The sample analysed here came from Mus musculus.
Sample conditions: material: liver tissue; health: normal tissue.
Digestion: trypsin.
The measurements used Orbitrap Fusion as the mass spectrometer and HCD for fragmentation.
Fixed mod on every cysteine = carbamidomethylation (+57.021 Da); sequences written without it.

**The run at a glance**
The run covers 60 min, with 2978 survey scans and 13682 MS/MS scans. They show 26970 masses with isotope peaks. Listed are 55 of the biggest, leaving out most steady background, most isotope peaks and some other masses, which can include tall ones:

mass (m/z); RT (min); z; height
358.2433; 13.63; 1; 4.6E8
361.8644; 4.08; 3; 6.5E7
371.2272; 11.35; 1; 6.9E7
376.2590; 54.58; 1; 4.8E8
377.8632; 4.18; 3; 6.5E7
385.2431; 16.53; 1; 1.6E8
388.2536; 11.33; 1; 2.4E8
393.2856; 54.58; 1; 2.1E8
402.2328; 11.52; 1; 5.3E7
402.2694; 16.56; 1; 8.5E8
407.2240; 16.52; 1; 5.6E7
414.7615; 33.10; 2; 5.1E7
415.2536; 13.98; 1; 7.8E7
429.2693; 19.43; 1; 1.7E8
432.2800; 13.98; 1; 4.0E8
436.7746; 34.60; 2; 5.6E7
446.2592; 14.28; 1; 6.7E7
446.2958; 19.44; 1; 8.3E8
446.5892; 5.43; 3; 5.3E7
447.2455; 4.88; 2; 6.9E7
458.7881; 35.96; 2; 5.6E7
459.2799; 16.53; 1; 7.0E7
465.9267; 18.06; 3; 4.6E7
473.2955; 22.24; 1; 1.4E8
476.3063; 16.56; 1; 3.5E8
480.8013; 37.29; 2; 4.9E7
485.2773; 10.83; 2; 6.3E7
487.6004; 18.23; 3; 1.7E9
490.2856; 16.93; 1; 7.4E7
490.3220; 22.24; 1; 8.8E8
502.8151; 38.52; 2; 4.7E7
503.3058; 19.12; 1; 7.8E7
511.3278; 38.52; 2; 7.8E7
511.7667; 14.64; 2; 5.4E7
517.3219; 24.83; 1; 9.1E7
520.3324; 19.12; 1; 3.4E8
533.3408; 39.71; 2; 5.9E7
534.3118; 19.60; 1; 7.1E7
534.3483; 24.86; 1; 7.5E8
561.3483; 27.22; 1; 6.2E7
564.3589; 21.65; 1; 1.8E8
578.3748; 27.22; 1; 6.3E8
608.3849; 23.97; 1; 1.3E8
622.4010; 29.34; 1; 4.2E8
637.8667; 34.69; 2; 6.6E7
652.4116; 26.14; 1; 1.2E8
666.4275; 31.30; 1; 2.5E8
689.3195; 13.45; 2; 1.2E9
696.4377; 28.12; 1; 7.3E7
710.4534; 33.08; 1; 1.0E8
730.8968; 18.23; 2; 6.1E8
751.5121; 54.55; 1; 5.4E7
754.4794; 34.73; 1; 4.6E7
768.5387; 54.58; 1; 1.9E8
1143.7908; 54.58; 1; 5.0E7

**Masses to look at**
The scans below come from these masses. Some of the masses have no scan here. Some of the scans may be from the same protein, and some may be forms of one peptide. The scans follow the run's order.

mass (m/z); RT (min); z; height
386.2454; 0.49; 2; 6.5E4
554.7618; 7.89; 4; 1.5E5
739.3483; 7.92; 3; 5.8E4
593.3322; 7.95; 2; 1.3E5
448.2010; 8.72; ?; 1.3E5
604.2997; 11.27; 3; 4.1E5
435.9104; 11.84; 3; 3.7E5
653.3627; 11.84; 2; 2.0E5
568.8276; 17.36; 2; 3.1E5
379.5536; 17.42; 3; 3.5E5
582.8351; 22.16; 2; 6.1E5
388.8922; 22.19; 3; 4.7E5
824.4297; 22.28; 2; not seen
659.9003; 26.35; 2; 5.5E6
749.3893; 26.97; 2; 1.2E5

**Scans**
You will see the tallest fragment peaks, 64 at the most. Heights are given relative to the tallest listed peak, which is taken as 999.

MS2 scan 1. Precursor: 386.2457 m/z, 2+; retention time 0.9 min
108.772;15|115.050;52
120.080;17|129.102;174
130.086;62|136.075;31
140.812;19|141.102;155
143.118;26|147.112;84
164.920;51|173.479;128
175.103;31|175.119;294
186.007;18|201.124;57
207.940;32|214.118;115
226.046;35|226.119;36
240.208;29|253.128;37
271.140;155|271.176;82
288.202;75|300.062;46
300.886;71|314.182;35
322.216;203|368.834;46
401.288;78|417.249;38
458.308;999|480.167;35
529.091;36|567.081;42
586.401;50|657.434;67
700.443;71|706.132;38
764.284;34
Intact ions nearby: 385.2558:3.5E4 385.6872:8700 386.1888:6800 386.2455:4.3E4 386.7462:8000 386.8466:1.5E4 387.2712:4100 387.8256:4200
Potential peptides: {"NAKVALR": "leaning", "ANKVLAR": "doubtful"}
Peak labels (top candidate):
108.772;15 <none>|115.050;52 <none>
120.080;17 <none>|129.102;174 <none>
130.086;62 <none>|136.075;31 <none>
140.812;19 <none>|141.102;155 <none>
143.118;26 <none>|147.112;84 <none>
164.920;51 <none>|173.479;128 <none>
175.103;31 <none>|175.119;294 <y1>
186.007;18 <none>|201.124;57 <none>
207.940;32 <none>|214.118;115 <none>
226.046;35 <none>|226.119;36 <none>
240.208;29 <none>|253.128;37 <none>
271.140;155 <none>|271.176;82 <y2-NH3>
288.202;75 <y2>|300.062;46 <none>
300.886;71 <none>|314.182;35 <b3>
322.216;203 <none>|368.834;46 <none>
401.288;78 <none>|417.249;38 <none>
458.308;999 <y4>|480.167;35 <none>
529.091;36 <none>|567.081;42 <none>
586.401;50 <y5>|657.434;67 <y6>
700.443;71 <none>|706.132;38 <none>
764.284;34 <none>

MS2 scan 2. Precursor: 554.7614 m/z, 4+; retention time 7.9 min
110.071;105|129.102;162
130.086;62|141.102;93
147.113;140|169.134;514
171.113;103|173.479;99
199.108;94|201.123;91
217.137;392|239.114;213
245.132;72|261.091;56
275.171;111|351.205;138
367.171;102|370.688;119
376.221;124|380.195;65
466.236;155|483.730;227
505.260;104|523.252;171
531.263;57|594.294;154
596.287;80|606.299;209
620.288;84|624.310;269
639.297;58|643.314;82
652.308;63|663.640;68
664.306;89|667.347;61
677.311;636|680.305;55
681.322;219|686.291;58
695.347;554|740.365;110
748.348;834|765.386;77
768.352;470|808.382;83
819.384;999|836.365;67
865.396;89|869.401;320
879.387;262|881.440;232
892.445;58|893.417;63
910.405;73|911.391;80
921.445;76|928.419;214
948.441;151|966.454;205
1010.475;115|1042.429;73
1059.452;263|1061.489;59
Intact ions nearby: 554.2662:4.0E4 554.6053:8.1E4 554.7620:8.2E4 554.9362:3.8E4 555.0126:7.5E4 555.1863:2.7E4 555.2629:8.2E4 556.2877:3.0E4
Potential peptides: {"LMELHGEGGSSGK[GG]AAGDETGAK": "confident"}
Peak labels:
110.071;105 <Imm-H>|129.102;162 <y1-H2O>
130.086;62 <y1-NH3>|141.102;93 <none>
147.113;140 <y1>|169.134;514 <none>
171.113;103 <none>|173.479;99 <none>
199.108;94 <none>|201.123;91 <y2-NH3>
217.137;392 <a2>|239.114;213 <none>
245.132;72 <b2>|261.091;56 <internal ME>
275.171;111 <y3>|351.205;138 <none>
367.171;102 <none>|370.688;119 <none>
376.221;124 <y4>|380.195;65 <internal ELH>
466.236;155 <none>|483.730;227 <none>
505.260;104 <y5>|523.252;171 <none>
531.263;57 <y10^2+>|594.294;154 <y12-H2O^2+>
596.287;80 <none>|606.299;209 <b5-H2O>
620.288;84 <y6>|624.310;269 <b5>
639.297;58 <none>|643.314;82 <none>
652.308;63 <none>|663.640;68 <none>
664.306;89 <none>|667.347;61 <none>
677.311;636 <y7>|680.305;55 <none>
681.322;219 <none>|686.291;58 <none>
695.347;554 <none>|740.365;110 <none>
748.348;834 <y8>|765.386;77 <none>
768.352;470 <y16^2+>|808.382;83 <none>
819.384;999 <y9>|836.365;67 <none>
865.396;89 <y18^2+>|869.401;320 <none>
879.387;262 <none>|881.440;232 <none>
892.445;58 <none>|893.417;63 <none>
910.405;73 <none>|911.391;80 <none>
921.445;76 <none>|928.419;214 <none>
948.441;151 <none>|966.454;205 <none>
1010.475;115 <none>|1042.429;73 <none>
1059.452;263 <none>|1061.489;59 <none>
Probable second peptide in the scan: THQVSAAPTSSAGDGFK (3+, m/z 554.27): b2 239.114, y3 351.205, b3 367.171, y5 523.252, y7 681.322, b7 695.347, y9 869.401, y10 966.454

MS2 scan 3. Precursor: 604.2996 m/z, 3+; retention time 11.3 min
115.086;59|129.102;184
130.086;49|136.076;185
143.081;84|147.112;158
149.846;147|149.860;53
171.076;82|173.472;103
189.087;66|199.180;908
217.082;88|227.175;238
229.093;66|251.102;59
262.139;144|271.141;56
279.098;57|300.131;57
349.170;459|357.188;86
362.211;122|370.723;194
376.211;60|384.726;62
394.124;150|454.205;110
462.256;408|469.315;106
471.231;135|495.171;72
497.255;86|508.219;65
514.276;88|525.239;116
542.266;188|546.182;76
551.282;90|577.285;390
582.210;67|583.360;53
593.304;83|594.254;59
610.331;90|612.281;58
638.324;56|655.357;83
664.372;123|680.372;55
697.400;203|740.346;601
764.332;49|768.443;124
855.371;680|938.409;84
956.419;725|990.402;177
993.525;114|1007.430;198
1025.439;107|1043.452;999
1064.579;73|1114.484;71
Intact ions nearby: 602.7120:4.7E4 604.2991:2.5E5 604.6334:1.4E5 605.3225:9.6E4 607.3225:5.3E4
Potential peptides: {"LIK[GG]NNASTDYDLSDK": "confident"}
Peak labels:
115.086;59 <none>|129.102;184 <y1-H2O>
130.086;49 <y1-NH3>|136.076;185 <Imm-Y>
143.081;84 <none>|147.112;158 <y1>
149.846;147 <none>|149.860;53 <none>
171.076;82 <internal ST-H2O>|173.472;103 <none>
189.087;66 <internal ST>|199.180;908 <a2>
217.082;88 <internal TD>|227.175;238 <b2>
229.093;66 <internal NN>|251.102;59 <internal DY-CO>
262.139;144 <y2>|271.141;56 <none>
279.098;57 <internal DY>|300.131;57 <internal NNA>
349.170;459 <y3>|357.188;86 <internal K[GG]N>
362.211;122 <none>|370.723;194 <none>
376.211;60 <b6-NH3^2+>|384.726;62 <b6^2+>
394.124;150 <internal DYD>|454.205;110 <none>
462.256;408 <y4>|469.315;106 <b3>
471.231;135 <internal K[GG]NN>|495.171;72 <internal TDYD>
497.255;86 <none>|508.219;65 <none>
514.276;88 <none>|525.239;116 <none>
542.266;188 <internal K[GG]NNA>|546.182;76 <none>
551.282;90 <none>|577.285;390 <y5>
582.210;67 <none>|583.360;53 <b4>
593.304;83 <none>|594.254;59 <none>
610.331;90 <none>|612.281;58 <none>
638.324;56 <none>|655.357;83 <none>
664.372;123 <none>|680.372;55 <b5-NH3>
697.400;203 <b5>|740.346;601 <y6>
764.332;49 <none>|768.443;124 <b6>
855.371;680 <y7>|938.409;84 <y8-H2O>
956.419;725 <y8>|990.402;177 <none>
993.525;114 <none>|1007.430;198 <none>
1025.439;107 <y9-H2O>|1043.452;999 <y9>
1064.579;73 <none>|1114.484;71 <y10>

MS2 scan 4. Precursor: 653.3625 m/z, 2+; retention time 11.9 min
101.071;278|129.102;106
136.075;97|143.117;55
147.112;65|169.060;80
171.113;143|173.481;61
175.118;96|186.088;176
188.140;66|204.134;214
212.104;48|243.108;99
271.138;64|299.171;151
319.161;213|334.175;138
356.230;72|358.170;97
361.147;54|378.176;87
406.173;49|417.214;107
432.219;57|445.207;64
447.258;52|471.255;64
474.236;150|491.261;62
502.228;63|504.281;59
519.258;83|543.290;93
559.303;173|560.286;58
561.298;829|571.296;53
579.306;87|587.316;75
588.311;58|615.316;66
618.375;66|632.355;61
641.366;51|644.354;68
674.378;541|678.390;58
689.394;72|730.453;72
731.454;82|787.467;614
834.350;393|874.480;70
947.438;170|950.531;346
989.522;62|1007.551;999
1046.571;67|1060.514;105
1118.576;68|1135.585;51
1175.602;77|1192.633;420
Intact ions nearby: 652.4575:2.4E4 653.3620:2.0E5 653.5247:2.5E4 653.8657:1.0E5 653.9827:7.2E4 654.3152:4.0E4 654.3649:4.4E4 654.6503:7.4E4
Potential peptides: {"IGQGYLIK[GG]DGK": "confident"}
Peak labels:
101.071;278 <Imm-Q>|129.102;106 <y1-H2O>
136.075;97 <Imm-Y>|143.117;55 <a2>
147.112;65 <y1>|169.060;80 <none>
171.113;143 <b2>|173.481;61 <none>
175.118;96 <none>|186.088;176 <internal GQ>
188.140;66 <none>|204.134;214 <y2>
212.104;48 <none>|243.108;99 <internal GQG>
271.138;64 <none>|299.171;151 <b3>
319.161;213 <y3>|334.175;138 <internal GYL>
356.230;72 <internal IK[GG]>|358.170;97 <internal K[GG]D>
361.147;54 <none>|378.176;87 <none>
406.173;49 <internal GQGY>|417.214;107 <none>
432.219;57 <none>|445.207;64 <none>
447.258;52 <internal GYLI>|471.255;64 <internal IK[GG]D>
474.236;150 <none>|491.261;62 <a5>
502.228;63 <b5-NH3>|504.281;59 <y8^2+>
519.258;83 <b5>|543.290;93 <y4-H2O>
559.303;173 <y9-H2O^2+>|560.286;58 <none>
561.298;829 <y4>|571.296;53 <none>
579.306;87 <none>|587.316;75 <none>
588.311;58 <y10-NH3^2+>|615.316;66 <b6-NH3>
618.375;66 <none>|632.355;61 <none>
641.366;51 <none>|644.354;68 <p-H2O^2+>
674.378;541 <y5>|678.390;58 <none>
689.394;72 <none>|730.453;72 <none>
731.454;82 <none>|787.467;614 <y6>
834.350;393 <none>|874.480;70 <none>
947.438;170 <none>|950.531;346 <y7>
989.522;62 <none>|1007.551;999 <y8>
1046.571;67 <none>|1060.514;105 <none>
1118.576;68 <y9-NH3>|1135.585;51 <none>
1175.602;77 <y10-NH3>|1192.633;420 <y10>

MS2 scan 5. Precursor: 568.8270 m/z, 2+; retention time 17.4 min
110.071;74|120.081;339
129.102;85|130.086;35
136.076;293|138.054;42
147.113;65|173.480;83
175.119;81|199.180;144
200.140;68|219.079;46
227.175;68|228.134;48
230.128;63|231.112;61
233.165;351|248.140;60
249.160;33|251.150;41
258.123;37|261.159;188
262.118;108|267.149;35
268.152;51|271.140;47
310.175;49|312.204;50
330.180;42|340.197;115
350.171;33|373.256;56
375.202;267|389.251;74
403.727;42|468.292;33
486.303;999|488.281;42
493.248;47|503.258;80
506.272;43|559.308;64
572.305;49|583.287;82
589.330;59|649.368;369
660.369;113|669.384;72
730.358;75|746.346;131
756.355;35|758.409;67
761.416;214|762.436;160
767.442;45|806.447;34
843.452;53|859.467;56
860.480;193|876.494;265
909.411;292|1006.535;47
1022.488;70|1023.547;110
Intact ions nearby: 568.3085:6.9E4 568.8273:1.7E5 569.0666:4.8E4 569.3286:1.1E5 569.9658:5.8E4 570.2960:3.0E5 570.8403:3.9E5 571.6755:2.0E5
Potential peptides: {"IFNLYPK[GG]K": "confident"}
Peak labels:
110.071;74 <none>|120.081;339 <Imm-F>
129.102;85 <y1-H2O>|130.086;35 <y1-NH3>
136.076;293 <Imm-Y>|138.054;42 <none>
147.113;65 <y1>|173.480;83 <none>
175.119;81 <none>|199.180;144 <none>
200.140;68 <internal NL-CO>|219.079;46 <none>
227.175;68 <none>|228.134;48 <internal NL>
230.128;63 <none>|231.112;61 <none>
233.165;351 <a2>|248.140;60 <none>
249.160;33 <none>|251.150;41 <none>
258.123;37 <none>|261.159;188 <b2>
262.118;108 <internal FN>|267.149;35 <none>
268.152;51 <none>|271.140;47 <none>
310.175;49 <none>|312.204;50 <internal PK[GG]-CO>
330.180;42 <none>|340.197;115 <internal PK[GG]>
350.171;33 <none>|373.256;56 <none>
375.202;267 <b3>|389.251;74 <y2>
403.727;42 <none>|468.292;33 <y3-H2O>
486.303;999 <y3>|488.281;42 <none>
493.248;47 <none>|503.258;80 <internal YPK[GG]>
506.272;43 <none>|559.308;64 <none>
572.305;49 <none>|583.287;82 <none>
589.330;59 <none>|649.368;369 <y4>
660.369;113 <none>|669.384;72 <none>
730.358;75 <none>|746.346;131 <none>
756.355;35 <none>|758.409;67 <none>
761.416;214 <none>|762.436;160 <none>
767.442;45 <none>|806.447;34 <none>
843.452;53 <none>|859.467;56 <y6-NH3>
860.480;193 <none>|876.494;265 <y6>
909.411;292 <none>|1006.535;47 <y7-NH3>
1022.488;70 <none>|1023.547;110 <none>

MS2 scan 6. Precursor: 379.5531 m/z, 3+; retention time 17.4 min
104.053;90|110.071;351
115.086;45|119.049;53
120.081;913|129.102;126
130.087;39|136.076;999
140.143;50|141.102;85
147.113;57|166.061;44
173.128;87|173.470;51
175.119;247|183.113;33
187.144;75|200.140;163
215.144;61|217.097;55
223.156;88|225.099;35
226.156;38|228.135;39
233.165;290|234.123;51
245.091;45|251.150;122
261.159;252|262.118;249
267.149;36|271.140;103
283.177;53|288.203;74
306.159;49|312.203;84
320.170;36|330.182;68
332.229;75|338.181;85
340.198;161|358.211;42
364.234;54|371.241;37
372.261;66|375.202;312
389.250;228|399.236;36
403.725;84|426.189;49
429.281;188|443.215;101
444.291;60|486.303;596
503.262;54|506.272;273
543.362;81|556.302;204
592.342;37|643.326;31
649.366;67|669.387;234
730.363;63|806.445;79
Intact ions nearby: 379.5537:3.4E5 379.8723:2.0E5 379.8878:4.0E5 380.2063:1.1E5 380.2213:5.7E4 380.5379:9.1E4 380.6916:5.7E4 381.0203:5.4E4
The same neutral mass as scan 5, in a different charge state and at about the same time. Recurring here: that scan's b2, b3, y1, y2, y3 and y4.
Potential peptides: {"IFNLYPK[GG]K": "confident"}
Peak labels:
104.053;90 <none>|110.071;351 <none>
115.086;45 <none>|119.049;53 <none>
120.081;913 <Imm-F>|129.102;126 <y1-H2O>
130.087;39 <y1-NH3>|136.076;999 <Imm-Y>
140.143;50 <none>|141.102;85 <none>
147.113;57 <y1>|166.061;44 <none>
173.128;87 <none>|173.470;51 <none>
175.119;247 <none>|183.113;33 <none>
187.144;75 <none>|200.140;163 <internal NL-CO>
215.144;61 <none>|217.097;55 <none>
223.156;88 <none>|225.099;35 <none>
226.156;38 <none>|228.135;39 <internal NL>
233.165;290 <a2>|234.123;51 <internal FN-CO>
245.091;45 <none>|251.150;122 <none>
261.159;252 <b2>|262.118;249 <internal FN>
267.149;36 <none>|271.140;103 <none>
283.177;53 <none>|288.203;74 <none>
306.159;49 <none>|312.203;84 <internal PK[GG]-CO>
320.170;36 <none>|330.182;68 <none>
332.229;75 <none>|338.181;85 <none>
340.198;161 <internal PK[GG]>|358.211;42 <none>
364.234;54 <none>|371.241;37 <y2-H2O>
372.261;66 <none>|375.202;312 <b3>
389.250;228 <y2>|399.236;36 <none>
403.725;84 <none>|426.189;49 <none>
429.281;188 <none>|443.215;101 <none>
444.291;60 <none>|486.303;596 <y3>
503.262;54 <internal YPK[GG]>|506.272;273 <none>
543.362;81 <none>|556.302;204 <none>
592.342;37 <none>|643.326;31 <none>
649.366;67 <y4>|669.387;234 <none>
730.363;63 <none>|806.445;79 <none>

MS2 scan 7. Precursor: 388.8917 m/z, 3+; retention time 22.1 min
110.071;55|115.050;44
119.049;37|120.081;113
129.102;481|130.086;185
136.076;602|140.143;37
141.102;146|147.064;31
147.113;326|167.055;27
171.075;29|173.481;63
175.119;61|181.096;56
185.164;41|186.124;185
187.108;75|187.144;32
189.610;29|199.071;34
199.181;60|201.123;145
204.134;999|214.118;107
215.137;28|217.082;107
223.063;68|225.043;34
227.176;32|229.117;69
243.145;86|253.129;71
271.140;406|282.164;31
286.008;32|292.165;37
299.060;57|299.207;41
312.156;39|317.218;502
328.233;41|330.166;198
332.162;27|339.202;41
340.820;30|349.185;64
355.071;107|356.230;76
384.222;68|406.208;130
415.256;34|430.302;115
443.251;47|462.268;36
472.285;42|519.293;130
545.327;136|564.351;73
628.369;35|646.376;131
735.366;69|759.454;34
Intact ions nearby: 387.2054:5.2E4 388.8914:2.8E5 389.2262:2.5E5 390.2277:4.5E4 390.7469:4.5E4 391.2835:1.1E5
Potential peptides: {"YK[GG]ITDIIGK": "confident"}
Peak labels:
110.071;55 <none>|115.050;44 <none>
119.049;37 <none>|120.081;113 <none>
129.102;481 <y1-H2O>|130.086;185 <y1-NH3>
136.076;602 <Imm-Y>|140.143;37 <none>
141.102;146 <none>|147.064;31 <none>
147.113;326 <y1>|167.055;27 <none>
171.075;29 <none>|173.481;63 <none>
175.119;61 <none>|181.096;56 <none>
185.164;41 <none>|186.124;185 <y2-H2O>
187.108;75 <y2-NH3>|187.144;32 <internal IT-CO>
189.610;29 <none>|199.071;34 <internal TD-H2O>
199.181;60 <internal II-CO>|201.123;145 <internal DI-CO>
204.134;999 <y2>|214.118;107 <none>
215.137;28 <internal IT>|217.082;107 <internal TD>
223.063;68 <none>|225.043;34 <none>
227.176;32 <internal II>|229.117;69 <internal DI>
243.145;86 <none>|253.129;71 <none>
271.140;406 <none>|282.164;31 <none>
286.008;32 <none>|292.165;37 <none>
299.060;57 <none>|299.207;41 <y3-H2O>
312.156;39 <internal ITD-H2O>|317.218;502 <y3>
328.233;41 <internal K[GG]I-CO>|330.166;198 <internal ITD>
332.162;27 <none>|339.202;41 <none>
340.820;30 <none>|349.185;64 <none>
355.071;107 <none>|356.230;76 <internal K[GG]I>
384.222;68 <none>|406.208;130 <b2>
415.256;34 <none>|430.302;115 <y4>
443.251;47 <internal ITDI>|462.268;36 <none>
472.285;42 <none>|519.293;130 <b3>
545.327;136 <y5>|564.351;73 <none>
628.369;35 <y6-H2O>|646.376;131 <y6>
735.366;69 <b5>|759.454;34 <y7>

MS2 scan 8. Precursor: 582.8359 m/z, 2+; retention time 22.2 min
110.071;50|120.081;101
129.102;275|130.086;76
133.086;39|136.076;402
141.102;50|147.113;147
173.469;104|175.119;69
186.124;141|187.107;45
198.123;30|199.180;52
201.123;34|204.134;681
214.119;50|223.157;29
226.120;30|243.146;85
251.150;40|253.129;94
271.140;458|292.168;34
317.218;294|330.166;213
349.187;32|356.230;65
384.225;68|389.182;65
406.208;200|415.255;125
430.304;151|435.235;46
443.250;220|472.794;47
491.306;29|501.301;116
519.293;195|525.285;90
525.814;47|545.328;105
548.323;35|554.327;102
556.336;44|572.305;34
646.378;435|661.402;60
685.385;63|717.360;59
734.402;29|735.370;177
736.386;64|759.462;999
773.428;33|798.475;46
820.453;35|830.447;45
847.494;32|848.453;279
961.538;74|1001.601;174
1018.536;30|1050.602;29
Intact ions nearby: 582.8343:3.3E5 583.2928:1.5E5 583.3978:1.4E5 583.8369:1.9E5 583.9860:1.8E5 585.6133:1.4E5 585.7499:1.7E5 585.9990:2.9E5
Same neutral mass as scan 7, at another charge and at about the same time. The peaks in common include scan 7's b5, y1, y2, y3, y4, y5, y6 and y7.
Potential peptides: {"YK[GG]ITDIIGK": "confident"}
Peak labels:
110.071;50 <none>|120.081;101 <none>
129.102;275 <y1-H2O>|130.086;76 <y1-NH3>
133.086;39 <none>|136.076;402 <Imm-Y>
141.102;50 <none>|147.113;147 <y1>
173.469;104 <none>|175.119;69 <none>
186.124;141 <y2-H2O>|187.107;45 <y2-NH3>
198.123;30 <none>|199.180;52 <none>
201.123;34 <none>|204.134;681 <y2>
214.119;50 <none>|223.157;29 <none>
226.120;30 <none>|243.146;85 <none>
251.150;40 <none>|253.129;94 <none>
271.140;458 <none>|292.168;34 <none>
317.218;294 <y3>|330.166;213 <internal ITD>
349.187;32 <none>|356.230;65 <internal K[GG]I>
384.225;68 <none>|389.182;65 <b2-NH3>
406.208;200 <b2>|415.255;125 <none>
430.304;151 <y4>|435.235;46 <none>
443.250;220 <internal ITDI>|472.794;47 <none>
491.306;29 <none>|501.301;116 <y8^2+>
519.293;195 <b3>|525.285;90 <none>
525.814;47 <none>|545.328;105 <y5>
548.323;35 <none>|554.327;102 <none>
556.336;44 <none>|572.305;34 <internal K[GG]ITD>
646.378;435 <y6>|661.402;60 <none>
685.385;63 <none>|717.360;59 <b5-H2O>
734.402;29 <none>|735.370;177 <b5>
736.386;64 <none>|759.462;999 <y7>
773.428;33 <none>|798.475;46 <none>
820.453;35 <a6>|830.447;45 <b6-H2O>
847.494;32 <none>|848.453;279 <b6>
961.538;74 <b7>|1001.601;174 <y8>
1018.536;30 <none>|1050.602;29 <none>

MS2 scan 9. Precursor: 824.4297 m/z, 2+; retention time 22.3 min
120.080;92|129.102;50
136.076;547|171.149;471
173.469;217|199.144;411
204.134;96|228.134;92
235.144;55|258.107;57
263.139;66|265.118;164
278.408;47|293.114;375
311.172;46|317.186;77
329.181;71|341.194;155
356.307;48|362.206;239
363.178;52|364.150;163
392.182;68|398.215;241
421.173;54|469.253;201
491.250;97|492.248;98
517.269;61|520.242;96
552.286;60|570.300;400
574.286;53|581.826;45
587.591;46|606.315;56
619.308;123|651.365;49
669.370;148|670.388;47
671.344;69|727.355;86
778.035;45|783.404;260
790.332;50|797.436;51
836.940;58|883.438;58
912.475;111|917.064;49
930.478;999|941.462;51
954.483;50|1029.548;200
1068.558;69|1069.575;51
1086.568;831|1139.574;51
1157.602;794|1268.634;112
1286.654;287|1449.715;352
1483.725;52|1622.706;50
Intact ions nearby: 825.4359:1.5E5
Potential peptides: {"VVYEAGVFNVTAGHGK": "confident"}
Peak labels:
120.080;92 <Imm-F>|129.102;50 <y1-H2O>
136.076;547 <Imm-Y>|171.149;471 <a2>
173.469;217 <none>|199.144;411 <b2>
204.134;96 <y2>|228.134;92 <internal AGV>
235.144;55 <internal VY-CO>|258.107;57 <internal EAG>
263.139;66 <internal VY>|265.118;164 <internal YE-CO>
278.408;47 <none>|293.114;375 <internal YE>
311.172;46 <none>|317.186;77 <none>
329.181;71 <internal VTAG>|341.194;155 <y3>
356.307;48 <none>|362.206;239 <b3>
363.178;52 <none>|364.150;163 <internal YEA>
392.182;68 <internal VYE>|398.215;241 <y4>
421.173;54 <internal YEAG>|469.253;201 <y5>
491.250;97 <b4>|492.248;98 <none>
517.269;61 <none>|520.242;96 <none>
552.286;60 <y6-H2O>|570.300;400 <y6>
574.286;53 <none>|581.826;45 <none>
587.591;46 <none>|606.315;56 <none>
619.308;123 <b6>|651.365;49 <none>
669.370;148 <y7>|670.388;47 <none>
671.344;69 <none>|727.355;86 <none>
778.035;45 <none>|783.404;260 <y8>
790.332;50 <none>|797.436;51 <none>
836.940;58 <none>|883.438;58 <none>
912.475;111 <y9-H2O>|917.064;49 <none>
930.478;999 <y9>|941.462;51 <none>
954.483;50 <none>|1029.548;200 <y10>
1068.558;69 <y11-H2O>|1069.575;51 <none>
1086.568;831 <y11>|1139.574;51 <none>
1157.602;794 <y12>|1268.634;112 <y13-H2O>
1286.654;287 <y13>|1449.715;352 <y14>
1483.725;52 <b15-H2O>|1622.706;50 <none>

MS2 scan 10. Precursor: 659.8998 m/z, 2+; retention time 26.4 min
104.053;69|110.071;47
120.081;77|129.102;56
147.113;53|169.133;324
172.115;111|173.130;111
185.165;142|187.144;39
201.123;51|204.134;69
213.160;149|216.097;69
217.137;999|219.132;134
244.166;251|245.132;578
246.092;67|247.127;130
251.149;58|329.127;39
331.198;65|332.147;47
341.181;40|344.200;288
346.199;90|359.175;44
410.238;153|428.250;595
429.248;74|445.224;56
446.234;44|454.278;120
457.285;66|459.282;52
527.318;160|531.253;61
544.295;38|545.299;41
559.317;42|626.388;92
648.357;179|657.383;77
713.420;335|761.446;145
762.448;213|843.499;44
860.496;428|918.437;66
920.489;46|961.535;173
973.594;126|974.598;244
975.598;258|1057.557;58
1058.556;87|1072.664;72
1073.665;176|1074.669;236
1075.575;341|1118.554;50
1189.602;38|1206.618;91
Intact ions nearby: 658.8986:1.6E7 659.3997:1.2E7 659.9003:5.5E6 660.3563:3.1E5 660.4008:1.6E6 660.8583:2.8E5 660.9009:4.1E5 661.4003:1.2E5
Potential peptides: {"MLKKPKFELGK": "fairly confident"}
Peak labels:
104.053;69 <Imm-M>|110.071;47 <none>
120.081;77 <Imm-F>|129.102;56 <y1-H2O>
147.113;53 <y1>|169.133;324 <none>
172.115;111 <none>|173.130;111 <none>
185.165;142 <none>|187.144;39 <none>
201.123;51 <none>|204.134;69 <y2>
213.160;149 <none>|216.097;69 <none>
217.137;999 <a2>|219.132;134 <none>
244.166;251 <none>|245.132;578 <b2>
246.092;67 <none>|247.127;130 <none>
251.149;58 <none>|329.127;39 <none>
331.198;65 <none>|332.147;47 <none>
341.181;40 <none>|344.200;288 <none>
346.199;90 <none>|359.175;44 <none>
410.238;153 <none>|428.250;595 <y4-H2O>
429.248;74 <none>|445.224;56 <none>
446.234;44 <none>|454.278;120 <none>
457.285;66 <none>|459.282;52 <none>
527.318;160 <none>|531.253;61 <none>
544.295;38 <none>|545.299;41 <none>
559.317;42 <none>|626.388;92 <none>
648.357;179 <none>|657.383;77 <none>
713.420;335 <none>|761.446;145 <none>
762.448;213 <none>|843.499;44 <none>
860.496;428 <none>|918.437;66 <none>
920.489;46 <none>|961.535;173 <none>
973.594;126 <none>|974.598;244 <none>
975.598;258 <none>|1057.557;58 <none>
1058.556;87 <none>|1072.664;72 <none>
1073.665;176 <none>|1074.669;236 <y9>
1075.575;341 <none>|1118.554;50 <none>
1189.602;38 <none>|1206.618;91 <none>

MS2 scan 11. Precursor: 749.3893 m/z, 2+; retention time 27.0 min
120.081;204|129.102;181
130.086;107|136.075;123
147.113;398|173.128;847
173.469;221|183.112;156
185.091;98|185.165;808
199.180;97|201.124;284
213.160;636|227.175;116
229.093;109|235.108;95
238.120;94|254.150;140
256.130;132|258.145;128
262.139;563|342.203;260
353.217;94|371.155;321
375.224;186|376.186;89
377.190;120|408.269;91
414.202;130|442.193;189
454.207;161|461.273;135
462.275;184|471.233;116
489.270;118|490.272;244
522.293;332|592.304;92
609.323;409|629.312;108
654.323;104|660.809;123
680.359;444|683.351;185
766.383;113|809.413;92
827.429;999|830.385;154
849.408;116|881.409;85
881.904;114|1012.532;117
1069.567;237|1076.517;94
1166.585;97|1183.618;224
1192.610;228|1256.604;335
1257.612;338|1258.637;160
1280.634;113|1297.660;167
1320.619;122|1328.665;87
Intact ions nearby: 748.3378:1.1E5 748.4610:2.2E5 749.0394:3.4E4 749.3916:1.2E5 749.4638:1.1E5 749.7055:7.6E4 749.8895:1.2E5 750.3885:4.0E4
Potential peptides: {"SLNNK[GG]FASFIDK": "confident"}
Peak labels:
120.081;204 <Imm-F>|129.102;181 <y1-H2O>
130.086;107 <y1-NH3>|136.075;123 <none>
147.113;398 <y1>|173.128;847 <a2>
173.469;221 <none>|183.112;156 <b2-H2O>
185.091;98 <none>|185.165;808 <none>
199.180;97 <none>|201.124;284 <b2>
213.160;636 <none>|227.175;116 <none>
229.093;109 <internal NN>|235.108;95 <internal SF>
238.120;94 <none>|254.150;140 <none>
256.130;132 <none>|258.145;128 <none>
262.139;563 <y2>|342.203;260 <none>
353.217;94 <none>|371.155;321 <none>
375.224;186 <y3>|376.186;89 <internal FID>
377.190;120 <none>|408.269;91 <none>
414.202;130 <none>|442.193;189 <none>
454.207;161 <none>|461.273;135 <none>
462.275;184 <none>|471.233;116 <internal NNK[GG]>
489.270;118 <none>|490.272;244 <none>
522.293;332 <y4>|592.304;92 <y9^2+>
609.323;409 <y5>|629.312;108 <none>
654.323;104 <b5-NH3>|660.809;123 <none>
680.359;444 <y6>|683.351;185 <none>
766.383;113 <none>|809.413;92 <y7-H2O>
827.429;999 <y7>|830.385;154 <none>
849.408;116 <none>|881.409;85 <none>
881.904;114 <none>|1012.532;117 <none>
1069.567;237 <y8>|1076.517;94 <none>
1166.585;97 <y9-NH3>|1183.618;224 <y9>
1192.610;228 <none>|1256.604;335 <none>
1257.612;338 <none>|1258.637;160 <none>
1280.634;113 <y10-NH3>|1297.660;167 <y10>
1320.619;122 <none>|1328.665;87 <none>

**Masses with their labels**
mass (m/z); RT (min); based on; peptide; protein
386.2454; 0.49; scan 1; NAKVALR (uncertain); Acaca, if the peptide is right
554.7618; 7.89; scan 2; LMELHGEGGSSGK[GG]AAGDETGAK; Rps3a
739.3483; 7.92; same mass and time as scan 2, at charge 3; LMELHGEGGSSGK[GG]AAGDETGAK; Rps3a
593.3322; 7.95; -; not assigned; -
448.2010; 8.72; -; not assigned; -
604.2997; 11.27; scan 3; LIK[GG]NNASTDYDLSDK; Rpl3
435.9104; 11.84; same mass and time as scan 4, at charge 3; IGQGYLIK[GG]DGK; Rpl3
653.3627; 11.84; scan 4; IGQGYLIK[GG]DGK; Rpl3
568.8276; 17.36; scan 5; IFNLYPK[GG]K; Dpys
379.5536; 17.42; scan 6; IFNLYPK[GG]K; Dpys
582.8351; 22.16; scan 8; YK[GG]ITDIIGK; Acaca
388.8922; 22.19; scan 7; YK[GG]ITDIIGK; Acaca
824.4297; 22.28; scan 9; VVYEAGVFNVTAGHGK; Dpys
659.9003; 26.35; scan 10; MLKKPKFELGK; Rps3a
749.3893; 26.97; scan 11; SLNNK[GG]FASFIDK; Krt8 (or a close relative)

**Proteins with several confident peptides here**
- Scans 2 and 10: 2 peptides of Small ribosomal subunit protein eS1 (Rps3a, P97351). These scans cover residues 217-249 of its 264 residues.
- Scans 3 and 4: 2 peptides of Large ribosomal subunit protein uL3 (Rpl3, P27659). These scans cover residues 287-312 of its 403 residues.
- Scans 5, 6 and 9: 2 peptides of Dihydropyrimidinase (Dpys, Q9EQF5). These scans cover residues 385-392 and 446-461 of its 519 residues.